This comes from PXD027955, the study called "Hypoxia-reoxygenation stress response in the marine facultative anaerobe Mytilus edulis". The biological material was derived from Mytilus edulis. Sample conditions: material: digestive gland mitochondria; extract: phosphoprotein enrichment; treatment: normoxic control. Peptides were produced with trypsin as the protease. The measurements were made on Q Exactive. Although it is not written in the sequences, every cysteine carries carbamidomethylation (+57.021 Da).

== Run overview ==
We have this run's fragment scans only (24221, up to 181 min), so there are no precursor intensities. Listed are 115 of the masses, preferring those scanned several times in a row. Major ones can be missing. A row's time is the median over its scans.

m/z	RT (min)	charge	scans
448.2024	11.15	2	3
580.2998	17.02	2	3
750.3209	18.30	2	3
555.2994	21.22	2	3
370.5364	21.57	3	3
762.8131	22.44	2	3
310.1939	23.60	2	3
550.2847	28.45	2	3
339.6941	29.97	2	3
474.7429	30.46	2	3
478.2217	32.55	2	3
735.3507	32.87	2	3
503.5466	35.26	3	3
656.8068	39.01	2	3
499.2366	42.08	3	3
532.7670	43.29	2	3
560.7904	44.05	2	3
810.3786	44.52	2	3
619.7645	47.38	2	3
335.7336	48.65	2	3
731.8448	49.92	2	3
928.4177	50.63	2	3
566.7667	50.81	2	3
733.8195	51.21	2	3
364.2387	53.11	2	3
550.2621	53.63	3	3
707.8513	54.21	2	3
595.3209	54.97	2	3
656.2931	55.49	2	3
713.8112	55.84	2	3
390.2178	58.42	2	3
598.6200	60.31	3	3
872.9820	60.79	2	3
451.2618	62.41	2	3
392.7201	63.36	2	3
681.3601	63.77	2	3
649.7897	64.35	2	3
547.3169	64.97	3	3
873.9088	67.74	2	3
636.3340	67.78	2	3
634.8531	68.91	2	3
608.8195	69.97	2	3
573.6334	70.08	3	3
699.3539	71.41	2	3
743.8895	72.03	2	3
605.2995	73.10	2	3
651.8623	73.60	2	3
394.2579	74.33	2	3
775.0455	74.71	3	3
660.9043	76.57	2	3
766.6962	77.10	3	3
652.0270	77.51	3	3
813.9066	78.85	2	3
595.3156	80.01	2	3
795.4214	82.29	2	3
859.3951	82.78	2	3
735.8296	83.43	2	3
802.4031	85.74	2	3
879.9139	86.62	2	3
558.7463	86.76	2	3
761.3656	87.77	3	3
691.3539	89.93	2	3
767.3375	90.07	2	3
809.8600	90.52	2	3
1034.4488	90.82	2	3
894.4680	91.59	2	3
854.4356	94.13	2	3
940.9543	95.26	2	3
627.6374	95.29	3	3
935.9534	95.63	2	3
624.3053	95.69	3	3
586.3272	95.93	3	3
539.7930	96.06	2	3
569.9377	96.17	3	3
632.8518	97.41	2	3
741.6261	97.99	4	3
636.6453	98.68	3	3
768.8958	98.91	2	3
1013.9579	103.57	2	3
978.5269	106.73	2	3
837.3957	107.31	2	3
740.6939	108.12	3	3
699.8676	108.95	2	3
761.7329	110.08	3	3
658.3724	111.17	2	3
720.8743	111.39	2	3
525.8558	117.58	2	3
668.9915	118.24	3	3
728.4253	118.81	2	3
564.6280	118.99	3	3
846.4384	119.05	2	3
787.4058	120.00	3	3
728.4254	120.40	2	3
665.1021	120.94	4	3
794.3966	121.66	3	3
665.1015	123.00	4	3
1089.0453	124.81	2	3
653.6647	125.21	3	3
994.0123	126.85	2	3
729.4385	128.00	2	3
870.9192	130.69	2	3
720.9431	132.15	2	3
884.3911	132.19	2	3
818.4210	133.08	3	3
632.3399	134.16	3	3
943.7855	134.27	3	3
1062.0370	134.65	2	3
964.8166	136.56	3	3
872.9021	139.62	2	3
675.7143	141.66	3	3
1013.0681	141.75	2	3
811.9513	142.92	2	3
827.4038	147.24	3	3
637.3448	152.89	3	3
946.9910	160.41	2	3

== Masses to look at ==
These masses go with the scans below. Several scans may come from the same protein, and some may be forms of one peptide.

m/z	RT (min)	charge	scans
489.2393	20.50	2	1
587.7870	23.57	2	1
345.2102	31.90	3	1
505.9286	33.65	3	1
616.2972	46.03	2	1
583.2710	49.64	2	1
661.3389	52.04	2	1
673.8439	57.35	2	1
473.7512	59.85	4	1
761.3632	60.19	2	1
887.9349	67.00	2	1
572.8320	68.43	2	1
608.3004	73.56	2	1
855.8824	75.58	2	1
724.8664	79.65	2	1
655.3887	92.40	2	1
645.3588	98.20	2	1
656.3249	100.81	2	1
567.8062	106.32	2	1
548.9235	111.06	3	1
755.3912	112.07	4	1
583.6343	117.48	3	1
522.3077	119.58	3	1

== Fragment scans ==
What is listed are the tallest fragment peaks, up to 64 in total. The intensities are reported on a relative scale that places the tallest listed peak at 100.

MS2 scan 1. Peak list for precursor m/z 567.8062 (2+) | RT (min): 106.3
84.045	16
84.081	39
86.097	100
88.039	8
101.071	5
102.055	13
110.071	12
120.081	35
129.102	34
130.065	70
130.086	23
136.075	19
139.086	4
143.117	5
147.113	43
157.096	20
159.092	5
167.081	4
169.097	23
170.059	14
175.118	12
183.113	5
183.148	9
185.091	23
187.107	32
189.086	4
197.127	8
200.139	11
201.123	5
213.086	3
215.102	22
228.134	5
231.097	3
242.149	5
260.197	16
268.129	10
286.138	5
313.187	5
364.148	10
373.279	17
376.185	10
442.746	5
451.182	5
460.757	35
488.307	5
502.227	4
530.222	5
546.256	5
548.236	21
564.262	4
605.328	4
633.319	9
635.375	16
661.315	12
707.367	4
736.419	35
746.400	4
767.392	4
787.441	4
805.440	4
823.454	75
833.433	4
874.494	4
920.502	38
Candidate sequences:
* VDPSTFDLLK, probability 99%
Labelled peaks:
immonium K-NH3: 84.081
immonium L/I: 86.097
immonium D: 88.039
immonium F: 120.081
y1-H2O: 129.102
y1-NH3: 130.086
y1: 147.113
internal PS-CO: 157.096
internal PS-H2O: 167.081
internal PS: 185.091
a2: 187.107
internal ST: 189.086
internal DP: 213.086
b2: 215.102
y2: 260.197
internal PST-H2O: 268.129
internal PST: 286.138
internal TFD: 364.148
y3: 373.279
internal FDL: 376.185
internal STFD: 451.182
y8^2+: 460.757
y4: 488.307
internal PSTFD: 548.236
y5: 635.375
internal PSTFDL: 661.315
y6: 736.419
y7-H2O: 805.440
y7: 823.454
y8: 920.502

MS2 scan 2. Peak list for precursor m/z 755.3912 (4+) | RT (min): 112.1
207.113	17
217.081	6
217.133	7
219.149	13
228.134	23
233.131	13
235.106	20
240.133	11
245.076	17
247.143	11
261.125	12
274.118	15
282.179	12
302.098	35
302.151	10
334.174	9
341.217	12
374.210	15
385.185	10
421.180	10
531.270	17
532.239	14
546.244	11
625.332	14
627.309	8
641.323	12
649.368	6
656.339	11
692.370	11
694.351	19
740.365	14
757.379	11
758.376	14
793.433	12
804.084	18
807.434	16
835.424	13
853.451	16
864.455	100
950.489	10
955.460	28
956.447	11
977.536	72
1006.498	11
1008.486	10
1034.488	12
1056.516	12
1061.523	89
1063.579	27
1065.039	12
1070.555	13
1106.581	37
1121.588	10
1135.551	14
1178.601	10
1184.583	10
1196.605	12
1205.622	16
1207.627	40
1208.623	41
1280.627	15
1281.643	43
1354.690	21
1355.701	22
Candidate sequences:
* GFSFVAPALLDDNHEVKN(deam)PLLDNHNLK, probability 70%
* GFSFVAPALLDDN(deam)HEVKNPLLDNHNLK, probability 15%
Labelled peaks for the leading candidate:
b3-H2O: 274.118
b4-H2O: 421.180
y5: 625.332
y6: 740.365
y21^3+: 804.084
y7: 853.451
y17^2+: 1008.486
y18-NH3^2+: 1056.516
y9: 1063.579
y18^2+: 1065.039
y19^2+: 1121.588
y10: 1178.601
y21-H2O^2+: 1196.605
y21^2+: 1205.622
y24-NH3^2+: 1355.701

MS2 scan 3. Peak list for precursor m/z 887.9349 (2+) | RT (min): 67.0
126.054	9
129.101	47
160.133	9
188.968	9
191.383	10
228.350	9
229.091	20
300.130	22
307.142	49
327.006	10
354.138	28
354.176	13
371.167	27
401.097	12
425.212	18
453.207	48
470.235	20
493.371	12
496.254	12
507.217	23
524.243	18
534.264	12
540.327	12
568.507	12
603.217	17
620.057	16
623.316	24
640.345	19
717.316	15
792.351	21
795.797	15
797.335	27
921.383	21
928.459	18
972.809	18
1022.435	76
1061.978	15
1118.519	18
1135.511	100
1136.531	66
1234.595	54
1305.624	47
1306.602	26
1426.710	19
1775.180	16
Candidate sequences:
* VANNAAVITEEENLKC, probability 99%
Labelled peaks:
internal NN: 229.091
internal ANN: 300.130
y2: 307.142
internal ANNA: 371.167
b5-NH3: 453.207
b5: 470.235
b6-NH3: 524.243
y4: 534.264
b7-NH3: 623.316
b7: 640.345
y6: 792.351
y7: 921.383
y8: 1022.435
y9-NH3: 1118.519
y9: 1135.511
y10: 1234.595
y11: 1305.624

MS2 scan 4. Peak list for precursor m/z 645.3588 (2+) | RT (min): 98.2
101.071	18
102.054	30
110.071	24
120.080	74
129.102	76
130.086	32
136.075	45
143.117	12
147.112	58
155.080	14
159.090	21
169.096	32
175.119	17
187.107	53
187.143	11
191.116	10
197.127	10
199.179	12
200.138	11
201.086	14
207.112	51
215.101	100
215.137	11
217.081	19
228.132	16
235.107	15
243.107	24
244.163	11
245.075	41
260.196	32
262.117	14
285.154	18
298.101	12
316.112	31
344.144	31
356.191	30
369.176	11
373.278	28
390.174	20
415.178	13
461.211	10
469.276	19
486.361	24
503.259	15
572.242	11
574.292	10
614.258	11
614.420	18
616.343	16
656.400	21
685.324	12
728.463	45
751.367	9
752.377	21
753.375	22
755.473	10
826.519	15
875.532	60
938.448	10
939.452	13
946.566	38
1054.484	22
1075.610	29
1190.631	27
Candidate sequences:
* VDEAFNQLLIK, probability 99%
Labelled peaks:
immonium Q: 101.071
immonium E: 102.054
immonium F: 120.080
y1-H2O: 129.102
y1-NH3: 130.086
y1: 147.112
a2: 187.107
internal EA: 201.086
b2: 215.101
internal DE-CO: 217.081
internal NQ: 243.107
internal DE: 245.075
y2: 260.196
internal FN: 262.117
internal DEA-H2O: 298.101
internal DEA: 316.112
b3: 344.144
internal NQL: 356.191
y3: 373.278
internal FNQ: 390.174
b4: 415.178
internal AFNQ: 461.211
internal NQLL: 469.276
y4: 486.361
internal FNQL: 503.259
y5: 614.420
y6: 728.463
y7: 875.532
y8: 946.566
y9: 1075.610
y10: 1190.631

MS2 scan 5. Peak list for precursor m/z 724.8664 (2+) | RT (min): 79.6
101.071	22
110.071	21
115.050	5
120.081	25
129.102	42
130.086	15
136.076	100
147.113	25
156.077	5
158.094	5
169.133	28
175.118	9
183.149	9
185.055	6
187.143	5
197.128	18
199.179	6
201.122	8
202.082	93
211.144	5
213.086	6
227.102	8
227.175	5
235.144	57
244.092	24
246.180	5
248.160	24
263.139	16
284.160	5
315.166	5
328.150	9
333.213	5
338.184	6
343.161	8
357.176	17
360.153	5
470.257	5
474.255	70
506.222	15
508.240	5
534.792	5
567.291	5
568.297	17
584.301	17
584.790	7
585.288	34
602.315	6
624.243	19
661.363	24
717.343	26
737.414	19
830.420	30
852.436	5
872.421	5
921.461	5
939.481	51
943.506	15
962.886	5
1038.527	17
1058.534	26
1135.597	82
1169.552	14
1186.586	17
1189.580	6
Candidate sequences:
* YVQDLLDQPETK, probability 99%
Labelled peaks:
immonium Q: 101.071
y1-H2O: 129.102
y1-NH3: 130.086
immonium Y: 136.076
y1: 147.113
internal LL-CO: 199.179
internal PE: 227.102
internal LL: 227.175
a2: 235.144
internal QD: 244.092
y2: 248.160
b2: 263.139
internal PET: 328.150
internal VQD: 343.161
internal QDL: 357.176
internal QDLL: 470.257
y4: 474.255
b4: 506.222
y5-H2O: 584.301
y10-H2O^2+: 584.790
y5-NH3: 585.288
y5: 602.315
y6: 717.343
y7: 830.420
y8: 943.506
y9: 1058.534
y10-NH3: 1169.552
y10: 1186.586

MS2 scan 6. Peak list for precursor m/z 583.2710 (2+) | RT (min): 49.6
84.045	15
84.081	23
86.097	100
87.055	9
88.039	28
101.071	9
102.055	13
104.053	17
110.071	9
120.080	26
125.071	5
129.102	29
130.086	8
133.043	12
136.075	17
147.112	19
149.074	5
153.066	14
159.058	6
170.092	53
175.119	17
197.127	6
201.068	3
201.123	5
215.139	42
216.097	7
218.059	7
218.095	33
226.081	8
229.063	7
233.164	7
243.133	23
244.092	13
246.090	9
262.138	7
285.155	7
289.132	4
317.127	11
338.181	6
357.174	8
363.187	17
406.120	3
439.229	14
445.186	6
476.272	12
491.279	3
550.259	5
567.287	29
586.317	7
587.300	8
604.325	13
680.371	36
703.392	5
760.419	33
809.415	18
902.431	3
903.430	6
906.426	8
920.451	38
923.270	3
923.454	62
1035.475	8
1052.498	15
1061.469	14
Candidate sequences:
* NMCGVQLTDK, probability 99%
Labelled peaks:
immonium Q-NH3: 84.045
immonium K-NH3: 84.081
immonium L/I: 86.097
a1: 87.055
immonium D: 88.039
immonium Q: 101.071
immonium M: 104.053
y1-H2O: 129.102
y1-NH3: 130.086
immonium C(cam): 133.043
y1: 147.112
a2: 218.095
b2-NH3: 229.063
b2: 246.090
y2: 262.138
internal GVQ: 285.155
internal CGV: 317.127
y3: 363.187
b3: 406.120
internal CGVQ: 445.186
y4: 476.272
y5-H2O: 586.317
y5-NH3: 587.300
y5: 604.325
y6: 703.392
y7: 760.419
y8-H2O: 902.431
y8-NH3: 903.430
y8: 920.451

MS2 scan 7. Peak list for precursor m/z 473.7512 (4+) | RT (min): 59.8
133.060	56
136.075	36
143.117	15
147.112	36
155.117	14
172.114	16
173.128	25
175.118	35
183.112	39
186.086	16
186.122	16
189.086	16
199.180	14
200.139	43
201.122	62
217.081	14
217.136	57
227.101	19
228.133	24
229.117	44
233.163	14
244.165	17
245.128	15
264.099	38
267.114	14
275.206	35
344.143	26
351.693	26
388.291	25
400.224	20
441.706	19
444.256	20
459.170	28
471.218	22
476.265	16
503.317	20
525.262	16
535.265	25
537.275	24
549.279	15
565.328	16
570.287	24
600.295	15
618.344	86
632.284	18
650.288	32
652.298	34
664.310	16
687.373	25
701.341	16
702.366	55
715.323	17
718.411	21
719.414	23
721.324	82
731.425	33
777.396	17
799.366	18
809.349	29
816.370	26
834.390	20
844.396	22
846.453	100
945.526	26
Candidate sequences:
* IDTGKETTTVDIDDIKK, probability 99%
Labelled peaks:
y1: 147.112
a2: 201.122
b2: 229.117
y2: 275.206
internal DID: 344.143
y3: 388.291
internal DIDD: 459.170
y4: 503.317
y5: 618.344
y6: 731.425
y7: 846.453
y8: 945.526

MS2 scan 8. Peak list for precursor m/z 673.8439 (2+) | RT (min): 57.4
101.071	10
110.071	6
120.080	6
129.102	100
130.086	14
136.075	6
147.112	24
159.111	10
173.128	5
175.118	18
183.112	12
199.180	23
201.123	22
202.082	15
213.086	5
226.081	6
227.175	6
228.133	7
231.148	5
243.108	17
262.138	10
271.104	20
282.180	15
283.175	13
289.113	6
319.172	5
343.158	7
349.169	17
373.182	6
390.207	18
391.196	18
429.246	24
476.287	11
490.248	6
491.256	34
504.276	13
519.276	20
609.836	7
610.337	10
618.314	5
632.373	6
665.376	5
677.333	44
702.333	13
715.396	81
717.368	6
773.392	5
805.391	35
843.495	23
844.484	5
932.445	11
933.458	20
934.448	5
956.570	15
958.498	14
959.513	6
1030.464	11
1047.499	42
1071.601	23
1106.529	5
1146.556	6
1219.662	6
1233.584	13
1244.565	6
Candidate sequences:
* ISVNQQWTAGSR, probability 99%
Labelled peaks:
immonium Q: 101.071
a2: 173.128
y1: 175.118
b2-H2O: 183.112
b2: 201.123
b3-H2O: 282.180
y3: 319.172
y4-NH3: 373.182
y4: 390.207
y5: 491.256
y6: 677.333
y7: 805.391
y8: 933.458
y9-NH3: 1030.464
y9: 1047.499
y10: 1146.556
y11: 1233.584
Likely also present: KFDIKPVGLSDK (2+, m/z 673.89): y1 147.112, y2 262.138, y3 349.169, b3 391.196, b4 504.276, y5 519.276, b5 632.373, y7 715.396, y8 843.495, y9 956.570, y10 1071.601

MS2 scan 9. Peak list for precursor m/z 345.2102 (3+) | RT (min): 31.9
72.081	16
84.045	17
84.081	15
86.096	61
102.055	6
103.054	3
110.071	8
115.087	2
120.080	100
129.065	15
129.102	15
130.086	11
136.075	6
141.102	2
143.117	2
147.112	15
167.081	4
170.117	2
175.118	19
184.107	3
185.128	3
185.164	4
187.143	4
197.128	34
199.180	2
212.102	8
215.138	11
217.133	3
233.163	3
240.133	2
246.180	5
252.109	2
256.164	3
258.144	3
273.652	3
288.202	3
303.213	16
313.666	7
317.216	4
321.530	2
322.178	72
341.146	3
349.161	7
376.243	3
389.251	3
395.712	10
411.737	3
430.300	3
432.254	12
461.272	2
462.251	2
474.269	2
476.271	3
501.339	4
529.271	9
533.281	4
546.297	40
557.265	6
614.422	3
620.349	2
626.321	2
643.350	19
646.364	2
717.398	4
Candidate sequences:
* APNHLALAVK, probability 99%
Labelled peaks:
immonium V: 72.081
immonium K-NH3: 84.081
immonium L/I: 86.096
immonium H: 110.071
y1-H2O: 129.102
y1-NH3: 130.086
a2: 141.102
y1: 147.112
y2: 246.180
internal ALA: 256.164
y3: 317.216
y9^3+: 321.530
internal PNH: 349.161
y7^2+: 376.243
y4: 430.300
y5: 501.339
b5: 533.281
y6: 614.422
internal PNHLAL: 646.364
b7: 717.398

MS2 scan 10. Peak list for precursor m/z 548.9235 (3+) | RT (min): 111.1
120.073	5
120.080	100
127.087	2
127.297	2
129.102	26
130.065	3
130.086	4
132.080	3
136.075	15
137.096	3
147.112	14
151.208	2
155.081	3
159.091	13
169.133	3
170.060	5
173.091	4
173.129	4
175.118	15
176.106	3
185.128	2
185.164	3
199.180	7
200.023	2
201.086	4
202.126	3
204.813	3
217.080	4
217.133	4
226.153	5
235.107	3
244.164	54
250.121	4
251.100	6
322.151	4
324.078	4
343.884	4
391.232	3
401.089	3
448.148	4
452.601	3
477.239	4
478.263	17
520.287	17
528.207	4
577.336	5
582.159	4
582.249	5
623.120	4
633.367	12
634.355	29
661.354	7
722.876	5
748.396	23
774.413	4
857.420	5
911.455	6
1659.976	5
Candidate sequences:
* EAFTDADNFGVSFPK, probability 98%
Labelled peaks:
immonium F: 120.080
y1-H2O: 129.102
y1-NH3: 130.086
y1: 147.112
a2: 173.091
b2: 201.086
internal TD: 217.080
y2-H2O: 226.153
internal SF: 235.107
y2: 244.164
y3: 391.232
y4: 478.263
y5: 577.336
y6: 634.355

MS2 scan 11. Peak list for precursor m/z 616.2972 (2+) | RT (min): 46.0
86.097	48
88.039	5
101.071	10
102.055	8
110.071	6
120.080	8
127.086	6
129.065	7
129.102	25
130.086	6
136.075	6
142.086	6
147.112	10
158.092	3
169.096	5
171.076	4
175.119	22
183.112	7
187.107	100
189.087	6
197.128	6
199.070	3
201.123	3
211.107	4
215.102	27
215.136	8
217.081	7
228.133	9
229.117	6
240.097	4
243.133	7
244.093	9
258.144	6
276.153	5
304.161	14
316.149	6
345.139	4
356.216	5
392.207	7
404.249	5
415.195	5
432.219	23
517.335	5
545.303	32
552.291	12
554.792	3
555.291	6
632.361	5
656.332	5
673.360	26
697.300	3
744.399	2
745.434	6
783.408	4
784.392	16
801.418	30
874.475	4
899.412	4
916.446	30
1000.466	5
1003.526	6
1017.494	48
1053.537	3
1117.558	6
Candidate sequences:
* DVTDQQLQER, probability 99%
Labelled peaks:
immonium L/I: 86.097
a1: 88.039
immonium Q: 101.071
immonium E: 102.055
y1-NH3: 158.092
y1: 175.119
internal VT-H2O: 183.112
a2: 187.107
internal TD-CO: 189.087
internal TD-H2O: 199.070
internal VT: 201.123
b2: 215.102
internal TD: 217.081
internal DQ: 244.093
y2: 304.161
b3: 316.149
internal TDQ: 345.139
y6-H2O^2+: 392.207
y3-NH3: 415.195
y3: 432.219
y4: 545.303
y5-NH3: 656.332
y5: 673.360
y6-H2O: 783.408
y6-NH3: 784.392
y6: 801.418
y7-NH3: 899.412
y7: 916.446
y8-NH3: 1000.466
y8: 1017.494

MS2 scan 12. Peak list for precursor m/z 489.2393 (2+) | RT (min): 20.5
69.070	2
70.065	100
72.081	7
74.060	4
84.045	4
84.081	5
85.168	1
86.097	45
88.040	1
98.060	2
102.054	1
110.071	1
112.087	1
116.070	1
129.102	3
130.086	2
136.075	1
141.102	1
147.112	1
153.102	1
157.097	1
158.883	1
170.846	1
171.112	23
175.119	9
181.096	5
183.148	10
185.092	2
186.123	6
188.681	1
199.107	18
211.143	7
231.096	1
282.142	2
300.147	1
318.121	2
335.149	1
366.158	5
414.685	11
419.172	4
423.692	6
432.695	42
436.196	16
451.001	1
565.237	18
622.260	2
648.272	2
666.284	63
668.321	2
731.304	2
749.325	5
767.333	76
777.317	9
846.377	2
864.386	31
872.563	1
Candidate sequences:
* IPTTETCR, probability 99%
Labelled peaks:
immonium P: 70.065
immonium T: 74.060
immonium E-H2O: 84.045
immonium L/I: 86.097
immonium E: 102.054
immonium R-NH3: 112.087
internal PT-CO: 171.112
y1: 175.119
internal PT-H2O: 181.096
a2: 183.148
internal PT: 199.107
b2: 211.143
internal TE: 231.096
y2-NH3: 318.121
y2: 335.149
y3-NH3: 419.172
y7-H2O^2+: 423.692
y7^2+: 432.695
y3: 436.196
y4: 565.237
y5-H2O: 648.272
y5: 666.284
y6-H2O: 749.325
y6: 767.333
y7-H2O: 846.377
y7: 864.386

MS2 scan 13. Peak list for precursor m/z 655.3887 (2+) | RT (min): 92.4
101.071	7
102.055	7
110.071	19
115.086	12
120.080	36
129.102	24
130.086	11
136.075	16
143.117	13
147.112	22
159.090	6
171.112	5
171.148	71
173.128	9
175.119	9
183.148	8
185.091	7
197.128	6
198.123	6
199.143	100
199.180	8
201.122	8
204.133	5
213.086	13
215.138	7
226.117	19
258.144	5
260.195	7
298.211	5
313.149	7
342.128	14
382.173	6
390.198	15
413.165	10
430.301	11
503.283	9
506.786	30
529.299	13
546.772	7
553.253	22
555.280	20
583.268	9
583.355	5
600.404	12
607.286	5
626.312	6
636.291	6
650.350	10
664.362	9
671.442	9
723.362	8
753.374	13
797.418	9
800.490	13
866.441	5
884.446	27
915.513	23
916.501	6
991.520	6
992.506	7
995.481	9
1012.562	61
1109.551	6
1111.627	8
Candidate sequences:
* VVVPDEAGLAVLK, probability 99%
Labelled peaks:
immonium E: 102.055
y1-H2O: 129.102
y1-NH3: 130.086
internal GL-CO: 143.117
y1: 147.112
internal GL: 171.112
a2: 171.148
internal PD-CO: 185.091
internal VP: 197.128
b2: 199.143
internal PD: 213.086
y2: 260.195
b3: 298.211
internal PDE: 342.128
internal PDEA: 413.165
y4: 430.301
y10^2+: 506.786
internal PDEAGL: 583.268
y6: 600.404
y7: 671.442
y8: 800.490
y9: 915.513
y10: 1012.562
y11: 1111.627

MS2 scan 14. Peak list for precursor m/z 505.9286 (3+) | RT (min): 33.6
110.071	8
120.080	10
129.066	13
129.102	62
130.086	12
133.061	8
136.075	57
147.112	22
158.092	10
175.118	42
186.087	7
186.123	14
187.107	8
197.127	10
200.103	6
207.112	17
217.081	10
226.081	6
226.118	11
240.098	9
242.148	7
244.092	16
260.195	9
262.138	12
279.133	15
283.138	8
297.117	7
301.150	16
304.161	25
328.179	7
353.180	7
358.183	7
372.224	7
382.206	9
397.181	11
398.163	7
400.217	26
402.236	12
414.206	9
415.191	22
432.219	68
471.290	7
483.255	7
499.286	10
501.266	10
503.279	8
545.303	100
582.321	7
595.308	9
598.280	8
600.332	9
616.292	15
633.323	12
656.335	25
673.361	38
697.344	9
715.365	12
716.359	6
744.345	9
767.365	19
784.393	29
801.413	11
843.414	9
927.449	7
Against scan 11, this peptide measures about 284.18 Da heavier. Recurring here: scan 11's y1, y2, y3, y4, y5 and y6. Moved by the same mass: scan 11's b2 to 499.286 (b5 here), b3 to 600.332 (b6 here).
Candidate sequences:
* VGKDVTDQQLQER, probability 99%
Labelled peaks:
a2: 129.102
y1-NH3: 158.092
y1: 175.118
internal GK: 186.123
internal TD: 217.081
internal QL: 242.148
internal DQ: 244.092
internal GKD: 301.150
y2: 304.161
y5-H2O^2+: 328.179
b7^2+: 358.183
a4: 372.224
b4-H2O: 382.206
b4: 400.217
y3-H2O: 414.206
y3-NH3: 415.191
y3: 432.219
a5: 471.290
b5: 499.286
y4: 545.303
b6-H2O: 582.321
b6: 600.332
y10^2+: 616.292
y5-NH3: 656.335
y5: 673.361
b7-H2O: 697.344
b7: 715.365
y6-NH3: 784.393
y6: 801.413
b8: 843.414

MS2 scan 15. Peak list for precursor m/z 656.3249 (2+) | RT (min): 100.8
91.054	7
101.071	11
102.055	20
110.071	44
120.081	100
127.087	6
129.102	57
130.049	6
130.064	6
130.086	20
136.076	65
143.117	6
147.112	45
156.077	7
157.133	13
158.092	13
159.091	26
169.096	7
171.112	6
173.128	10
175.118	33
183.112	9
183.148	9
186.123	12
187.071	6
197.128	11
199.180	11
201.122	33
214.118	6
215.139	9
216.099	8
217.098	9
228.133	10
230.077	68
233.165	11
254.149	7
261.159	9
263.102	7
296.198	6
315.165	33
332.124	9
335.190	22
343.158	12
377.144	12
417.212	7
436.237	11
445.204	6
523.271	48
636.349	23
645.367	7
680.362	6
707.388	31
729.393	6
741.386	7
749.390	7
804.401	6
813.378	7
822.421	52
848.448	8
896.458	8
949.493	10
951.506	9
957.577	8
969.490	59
Candidate sequences:
* GGDLFDAISTSTK, probability 99%
Labelled peaks:
immonium F: 120.081
y1-H2O: 129.102
y1-NH3: 130.086
y1: 147.112
internal IS-CO: 173.128
internal IS-H2O: 183.112
internal DA: 187.071
internal IS: 201.122
b3: 230.077
internal LF-CO: 233.165
internal LF: 261.159
internal FD: 263.102
a4: 315.165
y3: 335.190
b4: 343.158
y4: 436.237
y5: 523.271
y6: 636.349
y7: 707.388
y8-H2O: 804.401
y8: 822.421
y9: 969.490

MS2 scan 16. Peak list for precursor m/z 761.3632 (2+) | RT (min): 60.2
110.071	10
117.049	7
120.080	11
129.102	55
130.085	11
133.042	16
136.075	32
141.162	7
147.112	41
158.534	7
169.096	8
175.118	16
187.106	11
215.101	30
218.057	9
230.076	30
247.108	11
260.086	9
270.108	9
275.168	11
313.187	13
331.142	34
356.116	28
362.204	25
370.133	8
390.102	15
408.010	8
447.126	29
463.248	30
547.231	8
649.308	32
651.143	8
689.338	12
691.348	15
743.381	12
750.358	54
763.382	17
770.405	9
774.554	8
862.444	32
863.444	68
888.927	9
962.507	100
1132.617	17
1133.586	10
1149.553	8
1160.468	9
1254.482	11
Candidate sequences:
* NDCGIIVTGETSAGK, probability 95%
Labelled peaks:
y1-H2O: 129.102
y1-NH3: 130.085
immonium C(cam): 133.042
y1: 147.112
y2-NH3: 187.106
internal CG: 218.057
b2: 230.076
y3: 275.168
internal CGI: 331.142
y4: 362.204
b3: 390.102
b4: 447.126
y5: 463.248
y7: 649.308
y8: 750.358
y10: 962.507
y12: 1132.617

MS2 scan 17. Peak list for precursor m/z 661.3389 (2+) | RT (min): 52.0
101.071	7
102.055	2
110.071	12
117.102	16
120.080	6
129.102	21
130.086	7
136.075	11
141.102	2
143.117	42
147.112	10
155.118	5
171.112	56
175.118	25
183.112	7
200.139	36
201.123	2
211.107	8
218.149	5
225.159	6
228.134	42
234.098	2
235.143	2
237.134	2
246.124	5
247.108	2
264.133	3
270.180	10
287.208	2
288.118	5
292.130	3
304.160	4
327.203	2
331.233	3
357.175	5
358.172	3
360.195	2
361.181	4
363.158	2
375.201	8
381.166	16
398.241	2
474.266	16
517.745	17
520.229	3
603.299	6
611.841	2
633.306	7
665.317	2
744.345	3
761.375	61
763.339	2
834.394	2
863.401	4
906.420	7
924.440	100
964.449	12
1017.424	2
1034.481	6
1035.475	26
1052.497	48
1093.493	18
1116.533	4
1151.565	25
Candidate sequences:
* AVVQYTGEVAER, probability 99%
Labelled peaks:
immonium Q: 101.071
immonium E: 102.055
immonium Y: 136.075
a2: 143.117
b2: 171.112
y1: 175.118
internal VQ-CO: 200.139
internal VQ: 228.134
internal QY-CO: 264.133
b3: 270.180
internal TGE: 288.118
internal QY: 292.130
y2: 304.160
internal VVQ: 327.203
internal GEVA: 357.175
y3-NH3: 358.172
y3: 375.201
b4: 398.241
y4: 474.266
y9-H2O^2+: 517.745
y7-NH3: 744.345
y7: 761.375
y8-H2O: 906.420
y8: 924.440
y9-H2O: 1034.481
y9-NH3: 1035.475
y9: 1052.497
y10: 1151.565

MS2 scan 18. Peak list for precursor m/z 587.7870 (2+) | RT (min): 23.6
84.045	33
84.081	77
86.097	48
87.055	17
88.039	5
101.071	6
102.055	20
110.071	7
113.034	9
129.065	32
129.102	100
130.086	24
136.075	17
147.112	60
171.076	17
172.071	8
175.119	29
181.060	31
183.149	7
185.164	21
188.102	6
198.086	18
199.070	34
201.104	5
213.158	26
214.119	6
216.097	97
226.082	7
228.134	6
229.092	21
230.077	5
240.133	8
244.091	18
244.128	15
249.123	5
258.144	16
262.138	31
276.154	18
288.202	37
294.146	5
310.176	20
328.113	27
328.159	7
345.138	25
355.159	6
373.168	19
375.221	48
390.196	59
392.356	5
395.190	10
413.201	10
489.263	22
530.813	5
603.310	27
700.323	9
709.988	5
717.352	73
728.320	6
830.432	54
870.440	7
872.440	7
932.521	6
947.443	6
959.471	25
Candidate sequences:
* TNELNNVNEK, probability 99%
Labelled peaks:
immonium E-H2O: 84.045
immonium K-NH3: 84.081
immonium L/I: 86.097
immonium N: 87.055
immonium E: 102.055
y1-H2O: 129.102
y1-NH3: 130.086
y1: 147.112
a2: 188.102
b2-H2O: 198.086
b2-NH3: 199.070
internal NV: 214.119
b2: 216.097
internal NE-H2O: 226.082
internal LN: 228.134
internal NN: 229.092
internal NE: 244.091
y2-H2O: 258.144
y2: 276.154
b3-NH3: 328.113
internal NNV: 328.159
b3: 345.138
y3-NH3: 373.168
y3: 390.196
y4: 489.263
y5: 603.310
y6-NH3: 700.323
y6: 717.352
y7: 830.432
y8: 959.471

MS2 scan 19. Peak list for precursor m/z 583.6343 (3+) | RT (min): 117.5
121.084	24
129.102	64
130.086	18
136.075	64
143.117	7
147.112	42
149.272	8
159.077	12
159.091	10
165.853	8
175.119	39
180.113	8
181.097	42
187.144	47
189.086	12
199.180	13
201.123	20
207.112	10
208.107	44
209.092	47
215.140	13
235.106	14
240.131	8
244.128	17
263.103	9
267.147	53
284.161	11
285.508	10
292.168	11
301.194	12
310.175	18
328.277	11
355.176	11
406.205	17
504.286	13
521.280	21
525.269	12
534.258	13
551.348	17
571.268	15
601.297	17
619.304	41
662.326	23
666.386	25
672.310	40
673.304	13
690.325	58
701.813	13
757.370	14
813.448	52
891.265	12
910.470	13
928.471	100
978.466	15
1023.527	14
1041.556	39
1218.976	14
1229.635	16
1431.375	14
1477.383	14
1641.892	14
Candidate sequences:
* QPFFSTIDFDKLYK, probability 99%
Labelled peaks:
y1-H2O: 129.102
y1-NH3: 130.086
immonium Y: 136.075
y1: 147.112
internal TI-CO: 187.144
internal ST: 189.086
internal FS-CO: 207.112
b2-H2O: 208.107
b2-NH3: 209.092
internal TI: 215.140
internal FS: 235.106
internal DK: 244.128
internal DF: 263.103
y2: 310.175
b3-H2O: 355.176
y8^2+: 521.280
y4: 551.348
y5: 666.386
b6-H2O: 690.325
y6: 813.448
y7-H2O: 910.470
y7: 928.471
y8: 1041.556
y10: 1229.635

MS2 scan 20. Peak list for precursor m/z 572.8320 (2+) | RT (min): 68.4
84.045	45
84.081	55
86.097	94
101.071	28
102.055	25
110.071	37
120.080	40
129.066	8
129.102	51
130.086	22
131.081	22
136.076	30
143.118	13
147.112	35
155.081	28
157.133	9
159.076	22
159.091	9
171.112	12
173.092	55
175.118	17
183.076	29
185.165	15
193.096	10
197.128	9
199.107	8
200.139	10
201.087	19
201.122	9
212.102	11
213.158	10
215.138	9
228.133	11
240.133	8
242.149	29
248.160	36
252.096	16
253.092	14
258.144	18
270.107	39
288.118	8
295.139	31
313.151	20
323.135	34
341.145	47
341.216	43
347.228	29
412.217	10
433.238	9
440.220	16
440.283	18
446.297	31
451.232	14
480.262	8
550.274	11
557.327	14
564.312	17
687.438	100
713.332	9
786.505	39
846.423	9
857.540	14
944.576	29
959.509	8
Candidate sequences:
* EASAVLQVVTK, probability 99%
Labelled peaks:
immonium E-H2O: 84.045
immonium K-NH3: 84.081
immonium L/I: 86.097
immonium Q: 101.071
a1: 102.055
y1-H2O: 129.102
y1-NH3: 130.086
internal AS-CO: 131.081
internal AV-CO: 143.118
y1: 147.112
internal AS: 159.076
internal AV: 171.112
a2: 173.092
b2-H2O: 183.076
internal VL-CO: 185.165
internal QV-CO: 200.139
b2: 201.087
internal VT: 201.122
internal VL: 213.158
internal QV: 228.133
internal SAV-H2O: 240.133
internal LQ: 242.149
y2: 248.160
internal SAV: 258.144
b3-H2O: 270.107
b3: 288.118
b4-H2O: 341.145
internal VLQ: 341.216
y3: 347.228
internal VLQV: 440.283
y4: 446.297
y5-NH3: 557.327
parent-NH3^2+: 564.312
y6: 687.438
y7: 786.505
y8: 857.540
y9: 944.576

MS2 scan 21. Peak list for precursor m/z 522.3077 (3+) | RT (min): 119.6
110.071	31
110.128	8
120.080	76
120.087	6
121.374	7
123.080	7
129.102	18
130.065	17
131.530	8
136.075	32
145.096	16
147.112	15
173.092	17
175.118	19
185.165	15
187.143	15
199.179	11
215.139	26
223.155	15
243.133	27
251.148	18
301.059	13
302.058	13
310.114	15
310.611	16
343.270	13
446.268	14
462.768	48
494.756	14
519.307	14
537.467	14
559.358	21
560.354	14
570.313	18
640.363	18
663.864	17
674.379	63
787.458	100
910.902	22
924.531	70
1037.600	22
Candidate sequences:
* ATIEILHLDLASLR, probability 99%
Labelled peaks:
immonium H: 110.071
a2: 145.096
b2: 173.092
y1: 175.118
internal TI-CO: 187.143
internal TI: 215.139
internal LH-CO: 223.155
internal IE: 243.133
internal LH: 251.148
y4: 446.268
y8^2+: 462.768
y9^2+: 519.307
y5: 559.358
y11^2+: 640.363
y6: 674.379
y7: 787.458
y8: 924.531
y9: 1037.600

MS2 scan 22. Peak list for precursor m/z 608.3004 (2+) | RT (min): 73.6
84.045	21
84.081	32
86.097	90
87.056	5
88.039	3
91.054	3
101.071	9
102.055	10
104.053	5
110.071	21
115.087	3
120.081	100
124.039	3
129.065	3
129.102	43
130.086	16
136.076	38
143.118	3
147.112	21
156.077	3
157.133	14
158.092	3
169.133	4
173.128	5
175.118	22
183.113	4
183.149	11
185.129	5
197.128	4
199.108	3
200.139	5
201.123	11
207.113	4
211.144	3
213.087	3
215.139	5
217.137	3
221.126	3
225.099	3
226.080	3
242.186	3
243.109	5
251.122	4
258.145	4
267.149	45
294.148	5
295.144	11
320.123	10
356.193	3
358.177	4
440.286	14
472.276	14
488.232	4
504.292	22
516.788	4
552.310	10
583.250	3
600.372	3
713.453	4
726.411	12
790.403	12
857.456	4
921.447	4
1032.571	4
Candidate sequences:
* FFMSGAAPIM(ox)K, probability 95%
Labelled peaks:
immonium K-NH3: 84.081
immonium L/I: 86.097
internal GA-CO: 101.071
immonium M: 104.053
immonium F: 120.081
internal GA: 129.065
y1-H2O: 129.102
y1-NH3: 130.086
y1: 147.112
internal PI-CO: 183.149
internal PI: 211.144
a2: 267.149
y2: 294.148
b2: 295.144
internal PIM(ox): 358.177
y4-CH4SO: 440.286
y4: 504.292
y8-CH4SO: 726.411
y8: 790.403
y9-CH4SO: 857.456
y9: 921.447

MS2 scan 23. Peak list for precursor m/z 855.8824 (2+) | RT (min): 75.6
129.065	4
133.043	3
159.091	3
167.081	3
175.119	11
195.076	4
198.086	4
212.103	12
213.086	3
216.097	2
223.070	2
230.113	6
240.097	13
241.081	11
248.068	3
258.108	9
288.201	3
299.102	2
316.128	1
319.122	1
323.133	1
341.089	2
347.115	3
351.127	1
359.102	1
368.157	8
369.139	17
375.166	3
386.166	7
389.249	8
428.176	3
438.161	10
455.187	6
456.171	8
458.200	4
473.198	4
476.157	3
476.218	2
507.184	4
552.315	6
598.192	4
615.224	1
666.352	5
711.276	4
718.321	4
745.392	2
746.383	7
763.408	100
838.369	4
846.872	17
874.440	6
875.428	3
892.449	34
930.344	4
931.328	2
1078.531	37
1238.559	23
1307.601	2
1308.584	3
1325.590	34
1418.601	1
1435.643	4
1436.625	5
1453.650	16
Candidate sequences:
* QEQSCWEPNYTIR, probability 99%
Labelled peaks:
immonium C(cam): 133.043
immonium W: 159.091
y1: 175.119
internal QS-H2O: 198.086
internal PN: 212.103
internal QS: 216.097
a2: 230.113
b2-H2O: 240.097
b2-NH3: 241.081
internal SC: 248.068
b2: 258.108
y2: 288.201
internal WE: 316.128
internal CW-CO: 319.122
internal CW: 347.115
b3-H2O: 368.157
b3-NH3: 369.139
internal PNY: 375.166
b3: 386.166
y3: 389.249
b4-H2O: 455.187
b4-NH3: 456.171
b4: 473.198
internal CWE: 476.157
y4: 552.315
b5-H2O: 615.224
y5: 666.352
y11-H2O^2+: 718.321
y6-H2O: 745.392
y6-NH3: 746.383
y6: 763.408
parent-H2O^2+: 846.872
y7-H2O: 874.440
y7-NH3: 875.428
y7: 892.449
b7-H2O: 930.344
b7-NH3: 931.328
y8: 1078.531
y9: 1238.559
y10: 1325.590
y11-H2O: 1435.643
y11-NH3: 1436.625
y11: 1453.650

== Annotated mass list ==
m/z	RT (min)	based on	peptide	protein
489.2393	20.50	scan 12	IPTTETCR	PMPCB (A0A8S3SL70)
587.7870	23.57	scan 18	TNELNNVNEK	IST1 homolog (A0A8S3USD8)
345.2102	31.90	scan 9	APNHLALAVK	long-chain-fatty-acid--CoA ligase (A0A8S3UBC2)
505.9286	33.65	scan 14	VGKDVTDQQLQER	long-chain-fatty-acid--CoA ligase (A0A8S3UBC2)
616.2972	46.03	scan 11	DVTDQQLQER	long-chain-fatty-acid--CoA ligase (A0A8S3UBC2)
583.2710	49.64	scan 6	NMCGVQLTDK	Uncharacterized protein (A0A8S3UZH9)
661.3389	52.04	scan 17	AVVQYTGEVAER	long-chain-fatty-acid--CoA ligase (A0A8S3UBC2)
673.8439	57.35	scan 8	ISVNQQWTAGSR	Uncharacterized protein (A0A8S3T7F4)
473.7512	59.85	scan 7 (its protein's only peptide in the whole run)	IDTGKETTTVDIDDIKK	Ig-like domain-containing protein (A0A8S3T9S1) (rests on one peptide)
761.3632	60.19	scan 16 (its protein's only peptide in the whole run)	NDCGIIVTGETSAGK	Dynamin N-terminal domain-containing protein (A0A8S3U0P9) (rests on one peptide)
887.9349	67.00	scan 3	VANNAAVITEEENLKC	TOR1AIP (A0A8S3Q991)
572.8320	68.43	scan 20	EASAVLQVVTK	non-specific serine/threonine protein kinase (A0A8S3RZG8)
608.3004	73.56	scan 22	FFMSGAAPIM(ox)K	long-chain-fatty-acid--CoA ligase (A0A8S3UBC2)
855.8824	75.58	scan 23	QEQSCWEPNYTIR	Phospholipid scramblase (A0A8S3S7P0)
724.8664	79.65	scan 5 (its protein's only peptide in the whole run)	YVQDLLDQPETK	Uncharacterized protein (A0A8S3QIM9) (rests on one peptide)
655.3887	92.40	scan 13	VVVPDEAGLAVLK	Uncharacterized protein (A0A8S3T7F4)
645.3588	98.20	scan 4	VDEAFNQLLIK	Uncharacterized protein (A0A8S3T7F4)
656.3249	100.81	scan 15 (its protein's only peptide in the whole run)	GGDLFDAISTSTK	non-specific serine/threonine protein kinase (A0A8S3RNK1) (rests on one peptide)
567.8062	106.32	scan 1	VDPSTFDLLK	non-specific serine/threonine protein kinase (A0A8S3RZG8)
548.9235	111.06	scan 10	EAFTDADNFGVSFPK	Phospholipid scramblase (A0A8S3S7P0)
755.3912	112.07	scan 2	GFSFVAPALLDDNHEVKN(deam)PLLDNHNLK (site uncertain)	non-specific serine/threonine protein kinase (A0A8S3RZG8)
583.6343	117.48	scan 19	QPFFSTIDFDKLYK	non-specific serine/threonine protein kinase (A0A8S3RZG8)
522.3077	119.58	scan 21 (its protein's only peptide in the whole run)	ATIEILHLDLASLR	WW domain-containing oxidoreductase (A0A8S3SCK7) (rests on one peptide)

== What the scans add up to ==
- Scans 1, 2, 19 and 20: 4 peptides of non-specific serine/threonine protein kinase (MEDL_26216, A0A8S3RZG8). These scans cover residues 54-63, 315-328, 375-401 and 483-493 of its 656 residues.
- Scans 4, 8 and 13: 3 peptides of Uncharacterized protein (MEDL_42676, A0A8S3T7F4). These scans cover residues 37-48, 264-274 and 416-428 of its 580 residues.
- Scans 9, 11, 14, 17 and 22: 5 peptides of long-chain-fatty-acid--CoA ligase (MEDL_51885, A0A8S3UBC2). These scans cover residues 341-350, 456-467, 480-492 and 702-712 of its 2675 residues.
- Scans 10 and 23: 2 peptides of Phospholipid scramblase (MEDL_26942, A0A8S3S7P0). These scans cover residues 225-237 and 289-303 of its 334 residues.